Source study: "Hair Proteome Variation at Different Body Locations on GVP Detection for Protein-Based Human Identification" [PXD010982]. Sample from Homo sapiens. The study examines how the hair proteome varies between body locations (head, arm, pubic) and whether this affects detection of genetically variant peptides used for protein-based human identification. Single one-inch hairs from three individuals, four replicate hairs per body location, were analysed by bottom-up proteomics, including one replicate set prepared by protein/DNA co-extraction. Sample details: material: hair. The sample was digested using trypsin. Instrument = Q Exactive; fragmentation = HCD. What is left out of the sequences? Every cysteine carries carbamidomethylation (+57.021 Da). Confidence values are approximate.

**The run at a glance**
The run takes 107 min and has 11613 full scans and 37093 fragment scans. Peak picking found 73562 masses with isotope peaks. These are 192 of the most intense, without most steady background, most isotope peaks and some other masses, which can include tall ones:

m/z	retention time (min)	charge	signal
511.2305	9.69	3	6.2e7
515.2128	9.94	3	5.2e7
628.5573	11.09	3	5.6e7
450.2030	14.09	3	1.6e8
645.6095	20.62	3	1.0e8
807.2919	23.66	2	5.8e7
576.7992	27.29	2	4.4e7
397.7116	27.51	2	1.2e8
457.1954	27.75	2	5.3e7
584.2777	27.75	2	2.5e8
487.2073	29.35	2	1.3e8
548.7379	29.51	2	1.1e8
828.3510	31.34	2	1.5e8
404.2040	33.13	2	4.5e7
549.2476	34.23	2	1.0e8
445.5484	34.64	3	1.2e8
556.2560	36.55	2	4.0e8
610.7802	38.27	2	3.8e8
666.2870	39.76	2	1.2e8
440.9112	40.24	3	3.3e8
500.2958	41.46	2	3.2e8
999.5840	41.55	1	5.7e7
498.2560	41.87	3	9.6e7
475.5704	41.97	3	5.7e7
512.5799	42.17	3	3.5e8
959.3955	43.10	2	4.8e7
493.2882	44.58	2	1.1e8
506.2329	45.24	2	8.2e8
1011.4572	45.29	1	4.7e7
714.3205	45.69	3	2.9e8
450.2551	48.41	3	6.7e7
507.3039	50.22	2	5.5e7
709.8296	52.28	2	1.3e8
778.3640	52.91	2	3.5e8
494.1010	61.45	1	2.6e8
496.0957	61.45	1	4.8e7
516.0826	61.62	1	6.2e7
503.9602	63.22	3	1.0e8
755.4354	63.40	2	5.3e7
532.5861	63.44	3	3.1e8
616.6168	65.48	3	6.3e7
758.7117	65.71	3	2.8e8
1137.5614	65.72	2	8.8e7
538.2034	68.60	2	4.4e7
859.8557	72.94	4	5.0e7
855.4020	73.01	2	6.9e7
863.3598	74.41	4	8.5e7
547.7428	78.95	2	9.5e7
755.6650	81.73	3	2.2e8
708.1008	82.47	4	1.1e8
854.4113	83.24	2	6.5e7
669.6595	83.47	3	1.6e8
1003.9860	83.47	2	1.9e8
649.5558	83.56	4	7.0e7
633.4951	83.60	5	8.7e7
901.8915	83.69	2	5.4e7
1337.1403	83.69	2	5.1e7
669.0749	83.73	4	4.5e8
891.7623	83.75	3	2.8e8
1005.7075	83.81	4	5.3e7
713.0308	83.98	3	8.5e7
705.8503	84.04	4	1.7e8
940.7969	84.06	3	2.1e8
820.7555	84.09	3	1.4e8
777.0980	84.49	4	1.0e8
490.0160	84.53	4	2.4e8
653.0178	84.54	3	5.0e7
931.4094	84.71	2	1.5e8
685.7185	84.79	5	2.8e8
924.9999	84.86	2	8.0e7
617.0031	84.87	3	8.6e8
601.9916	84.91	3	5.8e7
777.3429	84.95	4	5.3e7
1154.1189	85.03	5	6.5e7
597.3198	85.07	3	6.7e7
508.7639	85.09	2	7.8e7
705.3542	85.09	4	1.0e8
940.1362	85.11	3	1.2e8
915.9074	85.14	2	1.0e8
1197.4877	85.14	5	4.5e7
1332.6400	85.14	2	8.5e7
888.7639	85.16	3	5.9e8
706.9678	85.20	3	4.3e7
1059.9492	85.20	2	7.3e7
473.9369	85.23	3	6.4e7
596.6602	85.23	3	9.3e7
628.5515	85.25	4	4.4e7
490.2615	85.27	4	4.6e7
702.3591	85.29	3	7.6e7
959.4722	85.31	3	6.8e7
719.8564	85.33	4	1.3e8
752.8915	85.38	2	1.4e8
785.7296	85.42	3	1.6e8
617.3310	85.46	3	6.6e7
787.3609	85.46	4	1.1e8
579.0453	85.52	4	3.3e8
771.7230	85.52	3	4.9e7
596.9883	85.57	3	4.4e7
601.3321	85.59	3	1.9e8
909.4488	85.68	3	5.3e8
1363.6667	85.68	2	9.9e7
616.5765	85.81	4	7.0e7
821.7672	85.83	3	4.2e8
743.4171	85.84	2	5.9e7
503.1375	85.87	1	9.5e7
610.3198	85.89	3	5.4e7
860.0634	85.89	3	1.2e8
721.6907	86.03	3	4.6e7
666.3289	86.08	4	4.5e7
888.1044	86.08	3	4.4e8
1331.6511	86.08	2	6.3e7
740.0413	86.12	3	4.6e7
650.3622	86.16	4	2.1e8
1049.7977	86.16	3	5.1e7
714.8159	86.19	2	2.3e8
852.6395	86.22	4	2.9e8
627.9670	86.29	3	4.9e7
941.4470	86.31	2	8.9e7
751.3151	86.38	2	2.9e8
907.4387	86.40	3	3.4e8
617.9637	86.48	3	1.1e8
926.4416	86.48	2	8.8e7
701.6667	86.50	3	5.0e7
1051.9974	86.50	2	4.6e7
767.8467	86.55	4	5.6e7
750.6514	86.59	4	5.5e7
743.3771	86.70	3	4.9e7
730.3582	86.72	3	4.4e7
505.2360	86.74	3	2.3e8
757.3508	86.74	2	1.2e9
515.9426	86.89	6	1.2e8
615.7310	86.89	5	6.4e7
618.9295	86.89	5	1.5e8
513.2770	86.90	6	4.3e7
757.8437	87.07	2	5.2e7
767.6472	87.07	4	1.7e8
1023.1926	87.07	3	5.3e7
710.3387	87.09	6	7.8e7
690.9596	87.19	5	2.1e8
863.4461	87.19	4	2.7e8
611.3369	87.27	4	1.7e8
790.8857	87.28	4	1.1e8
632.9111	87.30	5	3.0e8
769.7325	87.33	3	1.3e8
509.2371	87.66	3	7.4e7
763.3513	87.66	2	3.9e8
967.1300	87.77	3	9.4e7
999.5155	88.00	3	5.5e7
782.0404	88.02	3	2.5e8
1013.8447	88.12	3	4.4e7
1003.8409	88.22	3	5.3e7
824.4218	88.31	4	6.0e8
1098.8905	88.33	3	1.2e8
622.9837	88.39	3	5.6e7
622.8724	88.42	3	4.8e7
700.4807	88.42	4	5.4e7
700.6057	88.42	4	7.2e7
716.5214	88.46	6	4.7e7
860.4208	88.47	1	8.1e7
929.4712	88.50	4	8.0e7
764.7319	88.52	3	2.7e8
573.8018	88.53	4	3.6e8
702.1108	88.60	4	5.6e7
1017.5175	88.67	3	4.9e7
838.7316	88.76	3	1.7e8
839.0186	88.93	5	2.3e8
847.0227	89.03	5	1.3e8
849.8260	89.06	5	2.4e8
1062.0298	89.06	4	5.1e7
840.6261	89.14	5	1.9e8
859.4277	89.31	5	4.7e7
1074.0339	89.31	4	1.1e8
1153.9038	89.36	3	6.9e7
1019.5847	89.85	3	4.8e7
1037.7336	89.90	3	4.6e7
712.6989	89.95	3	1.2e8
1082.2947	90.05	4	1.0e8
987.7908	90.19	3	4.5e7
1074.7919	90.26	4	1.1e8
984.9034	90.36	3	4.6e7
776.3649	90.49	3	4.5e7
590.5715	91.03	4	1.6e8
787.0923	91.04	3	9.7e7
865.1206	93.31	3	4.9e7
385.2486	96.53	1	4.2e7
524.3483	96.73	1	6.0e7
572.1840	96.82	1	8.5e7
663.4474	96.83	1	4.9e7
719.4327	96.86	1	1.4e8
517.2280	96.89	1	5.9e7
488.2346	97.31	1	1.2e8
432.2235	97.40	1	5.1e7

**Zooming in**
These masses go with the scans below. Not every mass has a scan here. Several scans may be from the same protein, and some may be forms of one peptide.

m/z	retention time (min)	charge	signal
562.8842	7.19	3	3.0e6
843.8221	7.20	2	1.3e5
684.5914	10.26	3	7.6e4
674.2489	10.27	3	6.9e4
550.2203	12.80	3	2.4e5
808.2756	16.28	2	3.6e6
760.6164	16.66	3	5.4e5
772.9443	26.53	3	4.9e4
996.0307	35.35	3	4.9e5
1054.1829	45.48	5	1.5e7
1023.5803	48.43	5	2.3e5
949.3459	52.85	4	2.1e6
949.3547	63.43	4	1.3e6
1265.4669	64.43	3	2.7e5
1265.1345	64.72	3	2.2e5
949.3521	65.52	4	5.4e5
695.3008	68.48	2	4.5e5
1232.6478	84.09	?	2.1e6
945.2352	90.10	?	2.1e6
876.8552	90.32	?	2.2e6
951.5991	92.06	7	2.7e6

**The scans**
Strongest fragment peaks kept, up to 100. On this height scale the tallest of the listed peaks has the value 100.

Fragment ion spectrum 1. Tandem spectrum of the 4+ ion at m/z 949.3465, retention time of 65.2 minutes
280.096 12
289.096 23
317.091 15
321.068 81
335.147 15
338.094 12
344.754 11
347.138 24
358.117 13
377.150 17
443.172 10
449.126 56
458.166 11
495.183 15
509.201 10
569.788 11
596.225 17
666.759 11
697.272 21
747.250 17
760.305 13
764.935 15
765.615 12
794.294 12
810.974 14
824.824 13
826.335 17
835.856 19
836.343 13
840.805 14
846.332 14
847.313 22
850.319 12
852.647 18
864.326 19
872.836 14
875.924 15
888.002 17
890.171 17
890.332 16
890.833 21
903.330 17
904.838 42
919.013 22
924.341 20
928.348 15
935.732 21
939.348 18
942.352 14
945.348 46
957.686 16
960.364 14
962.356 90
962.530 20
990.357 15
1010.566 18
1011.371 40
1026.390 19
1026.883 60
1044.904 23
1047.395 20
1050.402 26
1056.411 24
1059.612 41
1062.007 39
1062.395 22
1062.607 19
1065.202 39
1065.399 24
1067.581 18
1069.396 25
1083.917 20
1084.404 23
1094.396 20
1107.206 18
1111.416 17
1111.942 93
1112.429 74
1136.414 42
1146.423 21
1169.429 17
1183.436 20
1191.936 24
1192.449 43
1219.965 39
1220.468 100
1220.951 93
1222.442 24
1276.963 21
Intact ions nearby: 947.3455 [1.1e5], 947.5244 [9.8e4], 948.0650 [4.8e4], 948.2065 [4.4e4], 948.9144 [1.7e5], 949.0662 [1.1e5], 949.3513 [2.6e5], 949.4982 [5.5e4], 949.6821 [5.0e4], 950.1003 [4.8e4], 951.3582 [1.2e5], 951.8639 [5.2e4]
What it could be:
#1 VNSCCGSVCSDQ[Deamidated]GCGLEN[Deamidated]CCRPSYCQTTCCR (confidence 45%)
#2 VNSCCGSVCSDQGCGLEN[Deamidated]CCRPSYCQTTCCR at M+1 (confidence 25%)
#3 VN[Deamidated]SCCGSVCSDQGCGLEN[Deamidated]CCRPSYCQTTCCR (confidence 5%)
Fragment annotation (top candidate):
335.147  y2
347.138  internal SVC
443.172  b4-H2O
495.183  y3
596.225  y4
666.759  y10²⁺
697.272  y5
747.250  b7-H2O
824.824  y12²⁺
836.343  a8
846.332  b8-H2O
847.313  b8-NH3
864.326  b8
904.838  y13²⁺
924.341  y22³⁺
962.356  y14²⁺
1026.883  y15²⁺
1111.416  b10
1111.942  y17²⁺
1183.436  y18-NH3²⁺
1191.936  y18²⁺
1220.468  y19²⁺

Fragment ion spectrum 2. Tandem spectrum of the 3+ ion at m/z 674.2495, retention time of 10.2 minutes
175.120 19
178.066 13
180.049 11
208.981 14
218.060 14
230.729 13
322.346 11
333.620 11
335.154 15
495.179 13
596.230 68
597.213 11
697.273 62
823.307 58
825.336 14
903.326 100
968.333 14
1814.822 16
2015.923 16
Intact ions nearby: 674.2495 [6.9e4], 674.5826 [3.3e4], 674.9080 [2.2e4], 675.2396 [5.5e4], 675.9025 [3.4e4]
What it could be:
#1 SSCCRPQCCQTTCCR (confidence 90%)
Fragment annotation:
175.120  y1
335.154  y2
495.179  y3
596.230  y4
697.273  y5
825.336  y6
968.333  y7-NH3

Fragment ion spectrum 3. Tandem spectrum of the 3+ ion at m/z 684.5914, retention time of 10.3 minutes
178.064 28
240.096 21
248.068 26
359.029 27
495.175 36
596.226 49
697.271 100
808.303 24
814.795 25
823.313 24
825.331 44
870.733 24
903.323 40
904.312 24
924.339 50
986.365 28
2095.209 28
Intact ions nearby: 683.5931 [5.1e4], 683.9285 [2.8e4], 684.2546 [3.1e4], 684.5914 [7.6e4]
What it could be:
#1 ENCCRPSYCQTTCCR (confidence 90%)
Fragment annotation:
495.175  y3
596.226  y4
697.271  y5
808.303  y6-NH3
825.331  y6

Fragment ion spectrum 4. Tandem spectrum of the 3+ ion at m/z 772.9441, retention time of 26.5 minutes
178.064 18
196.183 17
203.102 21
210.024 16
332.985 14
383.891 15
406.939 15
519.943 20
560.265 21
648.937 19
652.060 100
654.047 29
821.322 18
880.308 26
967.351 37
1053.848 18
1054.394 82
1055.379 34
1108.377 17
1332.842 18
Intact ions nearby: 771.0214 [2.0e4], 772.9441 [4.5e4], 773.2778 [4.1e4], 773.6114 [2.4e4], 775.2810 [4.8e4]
What it could be:
#1 TTCCHPSCCVSSCCRPQC (confidence 90%)
Fragment annotation:
203.102  b2
560.265  y4
880.308  y6
967.351  y7
1054.394  y8
1108.377  y17²⁺

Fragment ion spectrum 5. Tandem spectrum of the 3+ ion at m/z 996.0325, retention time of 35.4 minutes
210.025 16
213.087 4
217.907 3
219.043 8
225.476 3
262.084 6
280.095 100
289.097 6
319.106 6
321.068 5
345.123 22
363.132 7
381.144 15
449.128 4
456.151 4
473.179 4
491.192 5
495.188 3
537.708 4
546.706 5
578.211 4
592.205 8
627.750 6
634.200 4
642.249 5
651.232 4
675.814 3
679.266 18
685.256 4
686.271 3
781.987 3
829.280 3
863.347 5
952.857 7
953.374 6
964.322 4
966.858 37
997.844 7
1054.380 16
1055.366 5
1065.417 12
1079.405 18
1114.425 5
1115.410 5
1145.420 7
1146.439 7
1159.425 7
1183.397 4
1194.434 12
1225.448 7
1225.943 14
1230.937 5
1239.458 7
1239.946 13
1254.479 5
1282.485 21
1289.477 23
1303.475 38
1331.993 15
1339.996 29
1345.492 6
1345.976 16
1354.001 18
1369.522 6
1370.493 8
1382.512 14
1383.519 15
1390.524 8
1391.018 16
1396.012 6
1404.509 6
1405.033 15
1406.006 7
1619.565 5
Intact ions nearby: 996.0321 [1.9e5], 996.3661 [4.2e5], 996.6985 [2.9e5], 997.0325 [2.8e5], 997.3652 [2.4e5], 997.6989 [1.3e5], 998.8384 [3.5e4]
What it could be:
#1 TTCCRPSCCVSSCCRPQCCQTTC (confidence 99%)
Fragment annotation:
262.084  y2-H2O
280.095  y2
289.097  internal QC
321.068  internal CC
345.123  b3-H2O
363.132  b3
381.144  y3
449.128  internal QCC
491.192  y4-H2O
592.205  b9²⁺
651.232  y5-H2O
679.266  b5
685.256  b11²⁺
863.347  b7
966.858  b15²⁺
1054.380  y8
1079.405  b17²⁺
1145.420  y18-H2O²⁺
1159.425  b18²⁺
1183.397  b9
1230.937  b19-NH3²⁺
1239.458  b19²⁺
1254.479  a10
1282.485  b10
1303.475  b20²⁺
1345.492  b21-NH3²⁺
1354.001  b21²⁺
1369.522  b11
1370.493  y10
1396.012  b22-NH3²⁺
1404.509  b22²⁺

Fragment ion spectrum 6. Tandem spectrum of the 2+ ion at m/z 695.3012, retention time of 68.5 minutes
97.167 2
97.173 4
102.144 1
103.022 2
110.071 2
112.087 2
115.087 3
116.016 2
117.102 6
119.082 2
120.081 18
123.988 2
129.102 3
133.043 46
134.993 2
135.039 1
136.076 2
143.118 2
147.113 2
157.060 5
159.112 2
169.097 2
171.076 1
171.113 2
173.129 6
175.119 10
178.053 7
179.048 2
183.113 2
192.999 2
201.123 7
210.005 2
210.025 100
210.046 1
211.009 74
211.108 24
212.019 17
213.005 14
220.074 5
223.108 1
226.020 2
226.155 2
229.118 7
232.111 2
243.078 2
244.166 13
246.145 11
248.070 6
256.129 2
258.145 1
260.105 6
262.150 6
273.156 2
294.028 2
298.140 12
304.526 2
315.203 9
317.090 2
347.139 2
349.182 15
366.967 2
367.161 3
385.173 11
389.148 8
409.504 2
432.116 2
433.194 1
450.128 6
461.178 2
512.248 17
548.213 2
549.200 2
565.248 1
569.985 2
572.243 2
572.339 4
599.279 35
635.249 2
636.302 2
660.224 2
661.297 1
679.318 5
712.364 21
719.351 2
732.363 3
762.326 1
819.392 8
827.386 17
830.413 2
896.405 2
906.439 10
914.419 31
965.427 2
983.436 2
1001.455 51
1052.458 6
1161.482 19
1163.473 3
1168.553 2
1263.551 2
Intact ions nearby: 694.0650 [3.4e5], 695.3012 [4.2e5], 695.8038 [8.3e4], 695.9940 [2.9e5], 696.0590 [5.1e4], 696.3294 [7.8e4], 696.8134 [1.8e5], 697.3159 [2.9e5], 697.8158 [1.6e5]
What it could be:
#1 [Acetyl]-SVCSSDLSYSSR (confidence 99%)
Fragment annotation:
112.087  immonium R-NH3
133.043  immonium C(cam)
136.076  immonium Y
175.119  y1
201.123  a2
211.108  b2-H2O
229.118  b2
262.150  y2
347.139  internal VCS
349.182  y3
389.148  b3
450.128  internal CSSD
512.248  y4
572.243  y10-H2O²⁺
599.279  y5
660.224  b6-H2O
712.364  y6
827.386  y7
896.405  y8-H2O
914.419  y8
983.436  y9-H2O
1001.455  y9
1161.482  y10

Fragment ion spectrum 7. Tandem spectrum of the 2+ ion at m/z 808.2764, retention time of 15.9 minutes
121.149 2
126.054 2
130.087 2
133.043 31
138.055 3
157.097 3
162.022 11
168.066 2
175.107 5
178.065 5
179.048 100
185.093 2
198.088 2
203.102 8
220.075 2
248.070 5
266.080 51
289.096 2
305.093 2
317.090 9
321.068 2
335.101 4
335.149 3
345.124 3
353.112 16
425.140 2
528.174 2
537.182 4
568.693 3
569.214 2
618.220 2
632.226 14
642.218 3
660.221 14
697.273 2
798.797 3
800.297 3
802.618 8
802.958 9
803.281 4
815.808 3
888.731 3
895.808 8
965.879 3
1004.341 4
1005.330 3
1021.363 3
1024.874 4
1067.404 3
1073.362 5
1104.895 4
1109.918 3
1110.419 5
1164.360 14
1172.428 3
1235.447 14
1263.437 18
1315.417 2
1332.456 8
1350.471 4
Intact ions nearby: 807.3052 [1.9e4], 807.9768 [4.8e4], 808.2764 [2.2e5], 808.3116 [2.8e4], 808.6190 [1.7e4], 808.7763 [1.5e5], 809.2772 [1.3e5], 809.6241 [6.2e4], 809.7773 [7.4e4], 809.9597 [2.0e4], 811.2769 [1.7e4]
Against scan 4, the neutral mass is about 701.27 Da lighter. The peaks in common include that scan's b2. Shifted by that mass: scan 4's y7 to 266.080 (y2 here), y8 to 353.112 (y3 here).
What it could be:
#1 TTCCHPSCCVSSC (confidence 99%)
Fragment annotation:
133.043  immonium C(cam)
175.107  a2
179.048  y1
185.093  b2-H2O
203.102  b2
248.070  y2-H2O
266.080  y2
321.068  internal CC
335.101  y3-H2O
345.124  b3-H2O
353.112  y3
632.226  b10²⁺
642.218  b5-H2O
660.221  b5
1004.341  b8
1164.360  b9
1235.447  a10
1263.437  b10
1332.456  b11-H2O
1350.471  b11

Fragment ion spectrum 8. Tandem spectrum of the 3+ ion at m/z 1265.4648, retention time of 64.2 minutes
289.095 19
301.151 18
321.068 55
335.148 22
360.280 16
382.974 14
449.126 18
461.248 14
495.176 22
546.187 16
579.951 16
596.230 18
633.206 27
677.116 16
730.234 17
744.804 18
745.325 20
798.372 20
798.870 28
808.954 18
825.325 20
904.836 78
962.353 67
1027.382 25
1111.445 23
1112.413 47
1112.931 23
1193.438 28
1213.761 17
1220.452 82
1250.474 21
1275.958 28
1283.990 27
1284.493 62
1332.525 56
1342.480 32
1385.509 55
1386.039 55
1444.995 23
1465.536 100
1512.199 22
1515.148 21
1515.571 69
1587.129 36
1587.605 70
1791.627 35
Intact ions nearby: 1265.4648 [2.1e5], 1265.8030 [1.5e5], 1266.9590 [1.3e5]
What it could be:
#1 VNSCCGSVCSDQGCGLEN[Deamidated]CCRPSYCQTTCCR at M+1 (confidence 90%)
Fragment annotation:
289.095  internal CQ
301.151  b3
321.068  internal CC
335.148  y2
495.176  y3
596.230  y4
744.804  y11²⁺
825.325  y6
904.836  y13²⁺
962.353  y14²⁺
1220.452  y19²⁺
1275.958  y20-NH3²⁺
1284.493  y20²⁺
1332.525  y10
1385.509  y22²⁺
1465.536  y23²⁺
1791.627  y13-NH3

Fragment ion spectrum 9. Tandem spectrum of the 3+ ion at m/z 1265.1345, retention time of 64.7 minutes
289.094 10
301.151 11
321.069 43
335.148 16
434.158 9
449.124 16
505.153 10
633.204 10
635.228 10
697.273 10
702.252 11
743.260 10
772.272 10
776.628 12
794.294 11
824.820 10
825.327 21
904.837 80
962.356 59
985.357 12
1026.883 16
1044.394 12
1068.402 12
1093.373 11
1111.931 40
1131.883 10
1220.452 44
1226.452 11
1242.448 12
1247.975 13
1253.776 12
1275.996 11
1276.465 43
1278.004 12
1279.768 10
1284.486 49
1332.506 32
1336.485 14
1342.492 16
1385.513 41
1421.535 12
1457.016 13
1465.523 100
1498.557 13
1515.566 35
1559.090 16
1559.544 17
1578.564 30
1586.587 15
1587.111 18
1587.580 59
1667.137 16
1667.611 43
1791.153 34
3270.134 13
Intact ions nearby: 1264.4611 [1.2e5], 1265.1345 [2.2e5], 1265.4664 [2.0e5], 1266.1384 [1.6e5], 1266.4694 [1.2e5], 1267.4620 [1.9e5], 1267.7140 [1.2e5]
What it could be:
#1 VNSCCGSVCSDQGCGLEN[Deamidated]CCRPSYCQTTCCR (confidence 99%)
Fragment annotation:
289.094  internal CQ
301.151  b3
321.069  internal CC
335.148  y2
697.273  y5
824.820  y12²⁺
825.327  y6
904.837  y13²⁺
962.356  y14²⁺
985.357  y7
1026.883  y15²⁺
1093.373  b10-H2O
1111.931  y17²⁺
1220.452  y19²⁺
1284.486  y20²⁺
1332.506  y10
1336.485  b12-H2O
1385.513  y22²⁺
1457.016  y23-NH3²⁺
1465.523  y23²⁺
1578.564  y26-NH3²⁺
1587.111  y26²⁺

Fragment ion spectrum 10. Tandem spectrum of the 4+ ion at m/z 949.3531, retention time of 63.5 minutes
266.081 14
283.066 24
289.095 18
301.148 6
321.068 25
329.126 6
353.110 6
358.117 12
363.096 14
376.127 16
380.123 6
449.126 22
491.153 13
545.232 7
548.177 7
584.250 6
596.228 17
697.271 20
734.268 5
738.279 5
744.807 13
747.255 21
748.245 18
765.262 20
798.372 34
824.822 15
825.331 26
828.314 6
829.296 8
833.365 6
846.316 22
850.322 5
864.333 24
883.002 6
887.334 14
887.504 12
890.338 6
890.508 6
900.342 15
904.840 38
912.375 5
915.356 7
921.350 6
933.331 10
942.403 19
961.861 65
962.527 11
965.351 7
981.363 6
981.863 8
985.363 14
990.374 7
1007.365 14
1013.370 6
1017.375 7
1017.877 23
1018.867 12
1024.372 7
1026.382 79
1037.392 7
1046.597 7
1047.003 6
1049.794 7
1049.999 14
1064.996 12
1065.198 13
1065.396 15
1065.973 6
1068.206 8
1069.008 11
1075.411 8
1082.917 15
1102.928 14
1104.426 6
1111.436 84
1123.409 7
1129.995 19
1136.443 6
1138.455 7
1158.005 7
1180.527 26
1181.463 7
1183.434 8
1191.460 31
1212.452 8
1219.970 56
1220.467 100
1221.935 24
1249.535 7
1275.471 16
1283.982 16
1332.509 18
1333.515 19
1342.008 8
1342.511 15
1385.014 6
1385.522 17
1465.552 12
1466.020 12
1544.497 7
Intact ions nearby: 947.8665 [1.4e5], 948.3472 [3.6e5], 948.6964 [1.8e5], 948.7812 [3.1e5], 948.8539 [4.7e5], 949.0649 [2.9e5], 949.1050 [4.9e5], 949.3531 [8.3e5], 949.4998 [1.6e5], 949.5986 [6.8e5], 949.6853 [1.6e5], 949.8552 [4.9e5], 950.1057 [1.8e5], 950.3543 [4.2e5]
What it could be:
#1 VNSCCGSVCSDQGCGLENCCRPSYCQTTCCR at M+2 (confidence 95%)
Fragment annotation:
289.095  internal CQ
301.148  b3
321.068  internal CC
363.096  internal CSD
491.153  internal CSDQ
596.228  y4
697.271  y5
744.807  y11²⁺
747.255  b7-H2O
748.245  b7-NH3
765.262  b7
824.822  y12²⁺
825.331  y6
846.316  b8-H2O
864.333  b8
904.840  y13²⁺
961.861  y14²⁺
985.363  y7
1017.375  y15-H2O²⁺
1017.877  y15-NH3²⁺
1024.372  b9
1026.382  y15²⁺
1082.917  y16²⁺
1102.928  y17-NH3²⁺
1111.436  y17²⁺
1191.460  y18²⁺
1219.970  y19²⁺
1220.467  y19²⁺ isotope
1221.935  b21-H2O²⁺
1275.471  y20-NH3²⁺
1283.982  y20²⁺
1332.509  y10
1333.515  y10 isotope
1385.014  y22²⁺
1385.522  y22²⁺ isotope

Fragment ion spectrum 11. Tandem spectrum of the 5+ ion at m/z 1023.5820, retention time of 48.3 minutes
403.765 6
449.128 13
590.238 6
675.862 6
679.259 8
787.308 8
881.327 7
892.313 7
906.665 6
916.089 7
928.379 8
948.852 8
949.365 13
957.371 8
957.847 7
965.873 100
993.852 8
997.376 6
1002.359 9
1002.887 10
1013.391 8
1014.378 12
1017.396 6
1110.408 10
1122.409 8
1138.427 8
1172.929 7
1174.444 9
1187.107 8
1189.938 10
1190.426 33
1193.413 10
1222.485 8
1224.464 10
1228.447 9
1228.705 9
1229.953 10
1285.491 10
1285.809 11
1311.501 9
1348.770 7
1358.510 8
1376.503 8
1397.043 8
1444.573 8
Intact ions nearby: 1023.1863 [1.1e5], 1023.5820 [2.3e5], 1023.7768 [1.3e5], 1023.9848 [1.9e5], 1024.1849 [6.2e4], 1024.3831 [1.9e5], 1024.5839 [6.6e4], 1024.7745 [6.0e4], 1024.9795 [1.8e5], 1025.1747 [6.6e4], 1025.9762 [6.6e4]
What it could be: unidentified

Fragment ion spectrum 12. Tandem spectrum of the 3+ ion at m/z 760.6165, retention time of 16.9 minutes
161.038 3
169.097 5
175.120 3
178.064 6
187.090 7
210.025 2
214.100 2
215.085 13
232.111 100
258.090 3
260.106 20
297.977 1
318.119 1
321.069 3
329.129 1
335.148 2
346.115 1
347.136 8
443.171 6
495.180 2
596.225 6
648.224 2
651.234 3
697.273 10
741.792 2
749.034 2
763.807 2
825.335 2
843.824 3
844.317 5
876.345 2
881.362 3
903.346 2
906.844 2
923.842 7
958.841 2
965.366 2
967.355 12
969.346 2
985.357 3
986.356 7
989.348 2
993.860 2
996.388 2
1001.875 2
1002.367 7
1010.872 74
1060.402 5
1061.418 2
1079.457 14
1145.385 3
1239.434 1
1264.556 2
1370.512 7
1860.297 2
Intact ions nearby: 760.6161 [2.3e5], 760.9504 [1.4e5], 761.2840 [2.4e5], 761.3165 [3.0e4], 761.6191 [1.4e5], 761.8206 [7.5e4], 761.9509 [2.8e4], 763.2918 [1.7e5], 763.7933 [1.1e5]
Relative to scan 2, this peptide measures about 259.10 Da heavier. Shared peaks include that scan's y1, y2, y3, y4, y5 and y6.
What it could be:
#1 CVSSCCRPQCCQTTCCR (confidence 99%)
Fragment annotation:
175.120  y1
232.111  a2
260.106  b2
318.119  y2-NH3
321.069  internal CC
329.129  b3-H2O
335.148  y2
347.136  b3
495.180  y3
596.225  y4
697.273  y5
763.807  y11²⁺
825.335  y6
843.824  y12²⁺
923.842  y13²⁺
958.841  y14-NH3²⁺
967.355  y14²⁺
985.357  y7
1001.875  y15-H2O²⁺
1002.367  y15-NH3²⁺
1010.872  y15²⁺
1060.402  y16²⁺
1145.385  y8
1370.512  y10

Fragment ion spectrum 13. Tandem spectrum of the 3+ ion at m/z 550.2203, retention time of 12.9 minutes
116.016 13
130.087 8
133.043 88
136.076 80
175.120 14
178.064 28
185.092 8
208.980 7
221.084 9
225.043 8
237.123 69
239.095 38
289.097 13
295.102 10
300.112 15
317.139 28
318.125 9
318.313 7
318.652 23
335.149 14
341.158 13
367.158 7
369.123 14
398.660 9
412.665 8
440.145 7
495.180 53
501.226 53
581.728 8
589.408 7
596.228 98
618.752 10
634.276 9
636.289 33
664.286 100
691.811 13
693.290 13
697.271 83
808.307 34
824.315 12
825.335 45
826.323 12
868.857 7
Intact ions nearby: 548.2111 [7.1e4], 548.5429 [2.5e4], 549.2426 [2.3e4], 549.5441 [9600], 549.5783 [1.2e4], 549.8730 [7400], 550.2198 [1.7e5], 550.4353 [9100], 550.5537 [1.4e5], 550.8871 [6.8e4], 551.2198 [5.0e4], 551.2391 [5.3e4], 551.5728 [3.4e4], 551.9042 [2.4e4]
Against scan 3, this peptide measures about 403.11 Da lighter. Shared peaks include that scan's y3, y4, y5 and y6.
What it could be:
#1 CRPSYCQTTCCR (confidence 99%)
Fragment annotation:
133.043  a1
136.076  immonium Y
175.120  y1
185.092  internal PS
289.097  internal CQ
300.112  b2-NH3
317.139  b2
318.125  y2-NH3
335.149  y2
412.665  b6²⁺
495.180  y3
501.226  b4
596.228  y4
636.289  a5
664.286  b5
697.271  y5
808.307  y6-NH3
824.315  b6
825.335  y6

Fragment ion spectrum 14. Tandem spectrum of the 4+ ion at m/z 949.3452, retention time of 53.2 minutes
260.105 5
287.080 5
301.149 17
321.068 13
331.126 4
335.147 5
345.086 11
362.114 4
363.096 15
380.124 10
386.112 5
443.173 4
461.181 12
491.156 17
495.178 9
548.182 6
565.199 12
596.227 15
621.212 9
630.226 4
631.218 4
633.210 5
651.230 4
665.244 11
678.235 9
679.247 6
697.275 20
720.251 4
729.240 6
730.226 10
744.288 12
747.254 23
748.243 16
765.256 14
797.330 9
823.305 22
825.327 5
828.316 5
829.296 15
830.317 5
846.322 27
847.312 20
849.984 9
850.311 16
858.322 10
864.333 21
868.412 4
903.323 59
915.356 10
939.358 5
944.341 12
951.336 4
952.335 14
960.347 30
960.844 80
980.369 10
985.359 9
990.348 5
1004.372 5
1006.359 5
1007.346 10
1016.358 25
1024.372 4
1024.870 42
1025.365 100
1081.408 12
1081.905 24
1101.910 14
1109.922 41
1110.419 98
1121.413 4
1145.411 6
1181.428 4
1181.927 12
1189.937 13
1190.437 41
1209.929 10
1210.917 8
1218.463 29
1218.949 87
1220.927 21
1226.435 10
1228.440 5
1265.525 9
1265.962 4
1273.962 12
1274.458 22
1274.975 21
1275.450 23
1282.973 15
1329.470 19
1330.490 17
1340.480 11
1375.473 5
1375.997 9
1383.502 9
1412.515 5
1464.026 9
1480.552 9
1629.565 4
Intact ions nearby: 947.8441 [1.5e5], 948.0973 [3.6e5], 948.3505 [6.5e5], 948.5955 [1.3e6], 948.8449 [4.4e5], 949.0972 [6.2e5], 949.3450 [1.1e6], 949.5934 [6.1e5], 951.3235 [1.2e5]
Relative to scan 9, the neutral mass is about 0.97 Da heavier. Shared peaks include scan 9's b3, y2, y5, y6 and y7. Shifted by that mass, divided by the ion's charge: that scan's y19²⁺ to 1220.927.
What it could be:
#1 VNSCCGSVCSDQGCGLEN[Deamidated]CCR[Deamidated]PSYCQTTCCR (confidence 65%)
#2 VNSCCGSVCSDQ[Deamidated]GCGLENCCR[Deamidated]PSYCQTTCCR (confidence 20%)
#3 VNSCCGSVCSDQ[Deamidated]GCGLEN[Deamidated]CCRPSYCQTTCCR (confidence 5%)
Localization is not certain.
Fragment annotation (top candidate):
301.149  b3
335.147  y2
443.173  b4-H2O
461.181  b4
495.178  y3
596.227  y4
621.212  b5
678.235  b6
697.275  y5
747.254  b7-H2O
748.243  b7-NH3
765.256  b7
825.327  y6
846.322  b8-H2O
847.312  b8-NH3
864.333  b8
985.359  y7
1006.359  b9-H2O
1007.346  b9-NH3
1024.372  b9
1220.927  y19²⁺
1226.435  b11

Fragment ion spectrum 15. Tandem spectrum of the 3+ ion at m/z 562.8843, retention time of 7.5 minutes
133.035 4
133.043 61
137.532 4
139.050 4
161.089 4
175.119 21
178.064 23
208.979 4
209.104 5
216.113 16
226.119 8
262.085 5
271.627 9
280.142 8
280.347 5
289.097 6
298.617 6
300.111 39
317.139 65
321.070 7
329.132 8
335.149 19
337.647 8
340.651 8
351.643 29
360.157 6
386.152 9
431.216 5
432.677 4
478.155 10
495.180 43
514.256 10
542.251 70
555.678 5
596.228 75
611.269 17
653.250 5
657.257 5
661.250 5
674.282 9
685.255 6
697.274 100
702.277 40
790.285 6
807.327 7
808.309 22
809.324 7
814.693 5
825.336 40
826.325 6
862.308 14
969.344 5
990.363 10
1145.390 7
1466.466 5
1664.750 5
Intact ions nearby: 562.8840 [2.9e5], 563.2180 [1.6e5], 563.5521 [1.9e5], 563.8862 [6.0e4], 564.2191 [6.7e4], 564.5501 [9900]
Against scan 2, the neutral mass is about 334.10 Da lighter. Shared peaks include that scan's y1, y2, y3, y4, y5 and y6.
What it could be:
#1 CRPQCCQTTCCR (confidence 99%)
Fragment annotation:
133.043  a1
175.119  y1
226.119  internal PQ
262.085  internal TC
271.627  b4²⁺
289.097  internal QC
298.617  y4²⁺
300.111  b2-NH3
317.139  b2
321.070  internal CC
335.149  y2
351.643  b5²⁺
478.155  y3-NH3
495.180  y3
514.256  a4
542.251  b4
596.228  y4
674.282  a5
685.255  b5-NH3
697.274  y5
702.277  b5
807.327  y6-H2O
808.309  y6-NH3
825.336  y6
862.308  b6
990.363  b7
1145.390  y8

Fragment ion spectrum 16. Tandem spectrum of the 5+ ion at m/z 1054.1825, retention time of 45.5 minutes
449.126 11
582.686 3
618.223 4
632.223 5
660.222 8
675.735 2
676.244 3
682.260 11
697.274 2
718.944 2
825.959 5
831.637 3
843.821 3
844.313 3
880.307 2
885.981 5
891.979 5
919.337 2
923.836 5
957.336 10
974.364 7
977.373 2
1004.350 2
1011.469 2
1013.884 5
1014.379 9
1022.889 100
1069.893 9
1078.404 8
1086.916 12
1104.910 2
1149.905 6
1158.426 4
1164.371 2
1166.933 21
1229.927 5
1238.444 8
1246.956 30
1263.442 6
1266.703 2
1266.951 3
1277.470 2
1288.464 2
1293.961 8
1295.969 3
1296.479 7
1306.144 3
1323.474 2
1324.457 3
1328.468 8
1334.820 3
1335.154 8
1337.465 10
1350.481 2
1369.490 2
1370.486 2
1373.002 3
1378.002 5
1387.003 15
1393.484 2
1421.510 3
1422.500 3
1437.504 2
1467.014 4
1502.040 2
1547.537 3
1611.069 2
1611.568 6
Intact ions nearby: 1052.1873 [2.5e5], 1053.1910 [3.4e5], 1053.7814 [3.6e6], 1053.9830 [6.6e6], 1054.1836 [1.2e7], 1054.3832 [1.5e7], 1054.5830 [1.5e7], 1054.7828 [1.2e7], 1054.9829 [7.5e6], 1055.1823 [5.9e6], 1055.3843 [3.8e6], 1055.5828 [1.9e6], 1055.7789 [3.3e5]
What it could be:
#1 TTCCHPSCCVSSCCRPQCCQSVCCQPTCCRPQCCQTTCCR at M+2 (confidence 99%)
Fragment annotation:
449.126  internal QCC
582.686  b9²⁺
632.223  b10²⁺
660.222  b5
675.735  b11²⁺
682.260  y15³⁺
697.274  y5
831.637  y18³⁺
843.821  y12²⁺
844.313  b7
891.979  b21³⁺
923.836  y13²⁺
957.336  b15²⁺
974.364  y14²⁺
1004.350  b8
1013.884  y15-H2O²⁺
1014.379  y15-NH3²⁺
1022.889  y15²⁺
1069.893  b17²⁺
1078.404  y16-NH3²⁺
1086.916  y16²⁺
1149.905  b18²⁺
1158.426  y17-NH3²⁺
1164.371  b9
1166.933  y17²⁺
1229.927  b19²⁺
1238.444  y18-NH3²⁺
1246.956  y18²⁺
1263.442  b10
1293.961  b20²⁺
1296.479  y19²⁺
1328.468  b21-H2O²⁺
1334.820  y30³⁺
1335.154  y30³⁺ isotope
1337.465  b21²⁺
1350.481  b11
1378.002  b22-H2O²⁺
1387.003  b22²⁺
1437.504  b12
1467.014  b23²⁺
1611.069  b25²⁺
1611.568  b25²⁺ isotope

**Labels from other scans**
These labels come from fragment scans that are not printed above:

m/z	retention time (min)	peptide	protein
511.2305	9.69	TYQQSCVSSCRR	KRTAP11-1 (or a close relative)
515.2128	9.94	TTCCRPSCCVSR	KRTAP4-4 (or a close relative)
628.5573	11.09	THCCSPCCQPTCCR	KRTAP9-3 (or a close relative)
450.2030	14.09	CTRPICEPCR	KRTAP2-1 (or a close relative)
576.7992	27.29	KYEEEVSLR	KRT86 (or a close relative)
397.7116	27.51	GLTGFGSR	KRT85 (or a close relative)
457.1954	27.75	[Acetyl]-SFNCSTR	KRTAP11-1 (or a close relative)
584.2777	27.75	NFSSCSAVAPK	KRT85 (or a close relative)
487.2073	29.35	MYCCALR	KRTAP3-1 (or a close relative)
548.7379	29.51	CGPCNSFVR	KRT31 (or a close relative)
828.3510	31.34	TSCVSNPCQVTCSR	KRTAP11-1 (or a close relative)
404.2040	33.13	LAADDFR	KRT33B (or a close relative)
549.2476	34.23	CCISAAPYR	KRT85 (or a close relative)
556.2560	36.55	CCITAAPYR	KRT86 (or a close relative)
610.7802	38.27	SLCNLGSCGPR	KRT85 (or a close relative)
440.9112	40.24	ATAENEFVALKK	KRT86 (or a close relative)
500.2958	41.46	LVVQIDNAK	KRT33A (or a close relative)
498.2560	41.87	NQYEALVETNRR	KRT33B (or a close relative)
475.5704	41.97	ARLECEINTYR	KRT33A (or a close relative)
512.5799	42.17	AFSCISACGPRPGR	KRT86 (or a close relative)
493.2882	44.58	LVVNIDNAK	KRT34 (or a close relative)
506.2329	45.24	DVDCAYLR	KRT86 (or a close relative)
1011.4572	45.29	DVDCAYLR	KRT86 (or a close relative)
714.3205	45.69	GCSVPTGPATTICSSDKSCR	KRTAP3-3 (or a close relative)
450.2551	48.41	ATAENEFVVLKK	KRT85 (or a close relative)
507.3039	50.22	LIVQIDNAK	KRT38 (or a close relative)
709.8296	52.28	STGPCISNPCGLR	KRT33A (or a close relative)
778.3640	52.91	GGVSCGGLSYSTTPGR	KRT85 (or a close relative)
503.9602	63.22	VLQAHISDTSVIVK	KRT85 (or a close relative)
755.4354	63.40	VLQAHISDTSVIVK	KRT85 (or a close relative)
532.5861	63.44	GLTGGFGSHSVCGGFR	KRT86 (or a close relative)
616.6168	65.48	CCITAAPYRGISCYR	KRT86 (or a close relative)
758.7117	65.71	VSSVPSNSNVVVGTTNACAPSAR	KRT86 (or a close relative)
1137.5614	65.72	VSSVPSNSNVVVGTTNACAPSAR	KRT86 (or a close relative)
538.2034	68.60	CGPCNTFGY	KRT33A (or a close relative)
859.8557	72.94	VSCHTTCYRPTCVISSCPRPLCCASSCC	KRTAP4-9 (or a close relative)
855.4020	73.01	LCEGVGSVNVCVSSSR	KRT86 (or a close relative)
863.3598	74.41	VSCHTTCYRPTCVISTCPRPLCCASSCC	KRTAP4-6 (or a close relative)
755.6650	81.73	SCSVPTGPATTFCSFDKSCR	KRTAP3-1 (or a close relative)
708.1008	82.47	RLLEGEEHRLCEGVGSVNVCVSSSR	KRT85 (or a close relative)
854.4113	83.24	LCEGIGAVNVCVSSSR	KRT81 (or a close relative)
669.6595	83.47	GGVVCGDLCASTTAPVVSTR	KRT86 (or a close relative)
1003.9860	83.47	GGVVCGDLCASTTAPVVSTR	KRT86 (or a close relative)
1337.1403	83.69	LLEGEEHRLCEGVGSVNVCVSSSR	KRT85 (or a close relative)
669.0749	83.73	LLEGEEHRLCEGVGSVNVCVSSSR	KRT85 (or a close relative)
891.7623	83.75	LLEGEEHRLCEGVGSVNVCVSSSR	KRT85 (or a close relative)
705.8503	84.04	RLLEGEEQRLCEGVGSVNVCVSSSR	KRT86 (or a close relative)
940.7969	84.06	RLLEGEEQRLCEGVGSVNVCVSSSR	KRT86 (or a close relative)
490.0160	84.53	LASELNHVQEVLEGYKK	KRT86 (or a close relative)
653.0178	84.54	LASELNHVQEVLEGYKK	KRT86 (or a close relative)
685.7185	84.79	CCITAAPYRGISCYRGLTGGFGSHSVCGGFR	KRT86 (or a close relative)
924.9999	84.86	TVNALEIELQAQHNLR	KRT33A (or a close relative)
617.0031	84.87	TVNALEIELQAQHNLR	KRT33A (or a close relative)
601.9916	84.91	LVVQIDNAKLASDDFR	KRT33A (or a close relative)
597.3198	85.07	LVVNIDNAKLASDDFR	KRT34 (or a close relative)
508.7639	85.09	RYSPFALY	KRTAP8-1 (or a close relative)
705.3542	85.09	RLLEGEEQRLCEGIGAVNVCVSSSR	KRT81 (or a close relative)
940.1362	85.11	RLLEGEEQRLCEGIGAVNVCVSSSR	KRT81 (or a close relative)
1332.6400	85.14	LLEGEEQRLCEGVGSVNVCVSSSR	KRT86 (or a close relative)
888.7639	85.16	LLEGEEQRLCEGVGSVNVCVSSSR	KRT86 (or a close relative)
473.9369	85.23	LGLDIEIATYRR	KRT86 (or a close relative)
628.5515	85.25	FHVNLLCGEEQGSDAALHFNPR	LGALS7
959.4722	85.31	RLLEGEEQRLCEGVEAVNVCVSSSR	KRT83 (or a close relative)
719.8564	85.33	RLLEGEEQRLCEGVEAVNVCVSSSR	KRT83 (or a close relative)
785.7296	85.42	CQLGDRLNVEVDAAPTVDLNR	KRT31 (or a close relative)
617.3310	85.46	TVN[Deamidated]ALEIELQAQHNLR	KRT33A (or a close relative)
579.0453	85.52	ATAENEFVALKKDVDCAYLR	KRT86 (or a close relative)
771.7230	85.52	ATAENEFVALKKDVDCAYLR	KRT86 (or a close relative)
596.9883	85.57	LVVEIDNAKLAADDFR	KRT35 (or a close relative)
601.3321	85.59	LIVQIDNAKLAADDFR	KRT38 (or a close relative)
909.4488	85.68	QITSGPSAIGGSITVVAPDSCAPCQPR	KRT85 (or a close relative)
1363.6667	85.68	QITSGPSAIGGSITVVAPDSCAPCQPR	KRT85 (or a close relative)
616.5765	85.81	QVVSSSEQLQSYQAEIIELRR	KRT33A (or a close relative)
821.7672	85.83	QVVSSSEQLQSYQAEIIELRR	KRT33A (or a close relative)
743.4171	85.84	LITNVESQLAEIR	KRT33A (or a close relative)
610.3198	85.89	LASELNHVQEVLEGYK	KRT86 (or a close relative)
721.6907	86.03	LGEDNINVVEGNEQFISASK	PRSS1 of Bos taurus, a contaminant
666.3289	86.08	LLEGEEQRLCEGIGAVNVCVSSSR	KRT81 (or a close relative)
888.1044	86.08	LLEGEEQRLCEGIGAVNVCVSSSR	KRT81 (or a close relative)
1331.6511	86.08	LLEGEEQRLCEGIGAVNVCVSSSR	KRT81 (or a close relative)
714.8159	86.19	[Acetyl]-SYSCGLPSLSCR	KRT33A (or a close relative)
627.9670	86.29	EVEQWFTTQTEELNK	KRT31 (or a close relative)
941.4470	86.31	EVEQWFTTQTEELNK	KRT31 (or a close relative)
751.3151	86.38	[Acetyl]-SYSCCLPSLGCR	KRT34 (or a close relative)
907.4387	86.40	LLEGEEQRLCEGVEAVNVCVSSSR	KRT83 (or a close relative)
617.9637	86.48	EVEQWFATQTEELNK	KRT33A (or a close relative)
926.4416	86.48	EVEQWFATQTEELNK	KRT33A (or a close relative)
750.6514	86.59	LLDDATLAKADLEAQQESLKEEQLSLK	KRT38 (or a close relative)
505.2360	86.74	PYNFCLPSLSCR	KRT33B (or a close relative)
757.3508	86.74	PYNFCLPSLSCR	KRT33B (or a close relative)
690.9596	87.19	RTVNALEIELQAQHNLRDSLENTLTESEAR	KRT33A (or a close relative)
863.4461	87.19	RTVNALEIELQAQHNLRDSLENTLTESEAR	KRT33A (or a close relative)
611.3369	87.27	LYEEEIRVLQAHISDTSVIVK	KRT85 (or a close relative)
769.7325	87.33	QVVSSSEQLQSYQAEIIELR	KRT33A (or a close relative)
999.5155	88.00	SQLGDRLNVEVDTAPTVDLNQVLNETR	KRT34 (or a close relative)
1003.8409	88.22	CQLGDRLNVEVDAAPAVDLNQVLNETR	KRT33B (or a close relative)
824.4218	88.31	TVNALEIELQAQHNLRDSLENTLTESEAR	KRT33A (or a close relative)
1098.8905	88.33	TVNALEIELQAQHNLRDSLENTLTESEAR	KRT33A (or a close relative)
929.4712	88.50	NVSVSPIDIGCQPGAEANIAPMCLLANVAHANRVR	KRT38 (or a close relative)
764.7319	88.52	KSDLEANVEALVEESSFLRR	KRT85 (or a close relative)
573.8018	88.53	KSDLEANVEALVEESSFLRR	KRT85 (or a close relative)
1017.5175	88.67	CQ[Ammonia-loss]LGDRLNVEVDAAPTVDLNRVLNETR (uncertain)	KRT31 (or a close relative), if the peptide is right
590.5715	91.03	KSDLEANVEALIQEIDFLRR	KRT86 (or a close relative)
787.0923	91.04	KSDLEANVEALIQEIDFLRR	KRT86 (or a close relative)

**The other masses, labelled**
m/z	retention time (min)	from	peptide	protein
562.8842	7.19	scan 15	CRPQCCQTTCCR	KRTAP4-4 (or a close relative)
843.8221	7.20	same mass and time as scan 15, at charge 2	CRPQCCQTTCCR	KRTAP4-4 (or a close relative)
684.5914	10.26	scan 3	ENCCRPSYCQTTCCR	KRTAP4-4 (or a close relative)
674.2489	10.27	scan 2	SSCCRPQCCQTTCCR	KRTAP4-4 (or a close relative)
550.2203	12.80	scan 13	CRPSYCQTTCCR	KRTAP4-4 (or a close relative)
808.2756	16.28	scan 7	TTCCHPSCCVSSC	KRTAP4-4 (or a close relative)
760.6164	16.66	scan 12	CVSSCCRPQCCQTTCCR	KRTAP4-4 (or a close relative)
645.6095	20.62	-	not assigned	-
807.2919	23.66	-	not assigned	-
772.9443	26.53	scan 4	TTCCHPSCCVSSCCRPQC	KRTAP4-4 (or a close relative)
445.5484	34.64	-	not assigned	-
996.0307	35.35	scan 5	TTCCRPSCCVSSCCRPQCCQTTC	KRTAP4-4 (or a close relative)
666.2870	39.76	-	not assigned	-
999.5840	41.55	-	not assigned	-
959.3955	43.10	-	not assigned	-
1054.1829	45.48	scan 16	TTCCHPSCCVSSCCRPQCCQSVCCQPTCCRPQCCQTTCCR at M+2	KRTAP4-4 (or a close relative)
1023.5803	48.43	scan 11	not assigned	-
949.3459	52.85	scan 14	VNSCCGSVCSDQGCGLEN[Deamidated]CCR[Deamidated]PSYCQTTCCR (site uncertain)	KRTAP4-4 (or a close relative)
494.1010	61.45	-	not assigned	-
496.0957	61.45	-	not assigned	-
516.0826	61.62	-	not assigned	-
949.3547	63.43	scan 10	VNSCCGSVCSDQGCGLENCCRPSYCQTTCCR at M+2	KRTAP4-4 (or a close relative)
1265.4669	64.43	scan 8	VNSCCGSVCSDQGCGLEN[Deamidated]CCRPSYCQTTCCR at M+1	KRTAP4-4 (or a close relative)
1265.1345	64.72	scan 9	VNSCCGSVCSDQGCGLEN[Deamidated]CCRPSYCQTTCCR	KRTAP4-4 (or a close relative)
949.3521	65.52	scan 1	VNSCCGSVCSDQ[Deamidated]GCGLEN[Deamidated]CCRPSYCQTTCCR (only a guess)	KRTAP4-4 (or a close relative), if the peptide is right
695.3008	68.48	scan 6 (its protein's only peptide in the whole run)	[Acetyl]-SVCSSDLSYSSR	KRTAP10-4 (or a close relative) (rests on one peptide)
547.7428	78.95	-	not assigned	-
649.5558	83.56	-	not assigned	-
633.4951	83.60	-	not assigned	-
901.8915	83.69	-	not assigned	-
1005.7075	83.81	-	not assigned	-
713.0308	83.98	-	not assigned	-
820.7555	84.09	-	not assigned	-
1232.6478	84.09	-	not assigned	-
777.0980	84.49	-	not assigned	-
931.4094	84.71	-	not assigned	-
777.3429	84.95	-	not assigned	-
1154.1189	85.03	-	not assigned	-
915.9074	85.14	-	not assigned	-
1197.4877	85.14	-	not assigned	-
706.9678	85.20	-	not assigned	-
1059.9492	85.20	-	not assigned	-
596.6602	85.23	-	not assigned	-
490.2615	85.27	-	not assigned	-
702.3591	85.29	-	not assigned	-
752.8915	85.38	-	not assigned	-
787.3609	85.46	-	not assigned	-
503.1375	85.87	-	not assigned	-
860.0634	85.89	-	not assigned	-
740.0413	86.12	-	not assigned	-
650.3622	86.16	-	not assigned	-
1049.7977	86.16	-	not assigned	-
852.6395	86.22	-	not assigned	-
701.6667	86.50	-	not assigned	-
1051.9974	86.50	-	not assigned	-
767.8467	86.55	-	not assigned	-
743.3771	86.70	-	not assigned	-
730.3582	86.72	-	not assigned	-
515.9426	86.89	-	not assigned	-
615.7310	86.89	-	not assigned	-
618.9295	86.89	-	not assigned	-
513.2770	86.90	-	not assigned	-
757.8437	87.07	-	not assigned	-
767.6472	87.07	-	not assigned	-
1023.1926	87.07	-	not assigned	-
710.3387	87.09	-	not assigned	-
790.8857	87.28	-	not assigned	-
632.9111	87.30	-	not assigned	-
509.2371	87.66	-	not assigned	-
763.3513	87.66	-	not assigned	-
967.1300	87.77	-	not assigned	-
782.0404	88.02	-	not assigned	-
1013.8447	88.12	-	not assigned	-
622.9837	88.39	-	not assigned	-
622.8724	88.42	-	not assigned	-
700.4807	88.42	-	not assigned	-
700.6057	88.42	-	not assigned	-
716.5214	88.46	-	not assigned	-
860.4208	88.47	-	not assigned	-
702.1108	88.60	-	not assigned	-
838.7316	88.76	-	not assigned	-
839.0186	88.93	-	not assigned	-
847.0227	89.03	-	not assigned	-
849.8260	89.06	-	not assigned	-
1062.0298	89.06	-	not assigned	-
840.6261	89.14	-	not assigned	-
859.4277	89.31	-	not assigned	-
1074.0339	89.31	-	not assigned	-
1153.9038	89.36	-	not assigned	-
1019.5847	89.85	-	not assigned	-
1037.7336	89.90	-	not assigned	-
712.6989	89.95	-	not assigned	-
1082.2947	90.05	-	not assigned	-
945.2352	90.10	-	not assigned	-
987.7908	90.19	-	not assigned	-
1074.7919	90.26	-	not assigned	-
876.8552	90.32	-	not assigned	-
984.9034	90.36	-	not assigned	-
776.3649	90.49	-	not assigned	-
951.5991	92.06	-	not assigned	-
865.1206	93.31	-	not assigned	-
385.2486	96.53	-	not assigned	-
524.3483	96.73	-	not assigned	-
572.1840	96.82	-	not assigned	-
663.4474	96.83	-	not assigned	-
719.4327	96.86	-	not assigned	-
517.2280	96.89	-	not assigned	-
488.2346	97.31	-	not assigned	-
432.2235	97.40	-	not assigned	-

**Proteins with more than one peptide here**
- Scans 2, 3, 4, 5, 7, 8, 9, 10, 12, 13, 14, 15 and 16: 10 peptides of Keratin-associated protein 4-4 (KRTAP4-4, Q9BYR3). These scans cover residues 2-97 of its 166 residues. 2 of the peptides could also come from a close relative. Scan 1 may belong here too.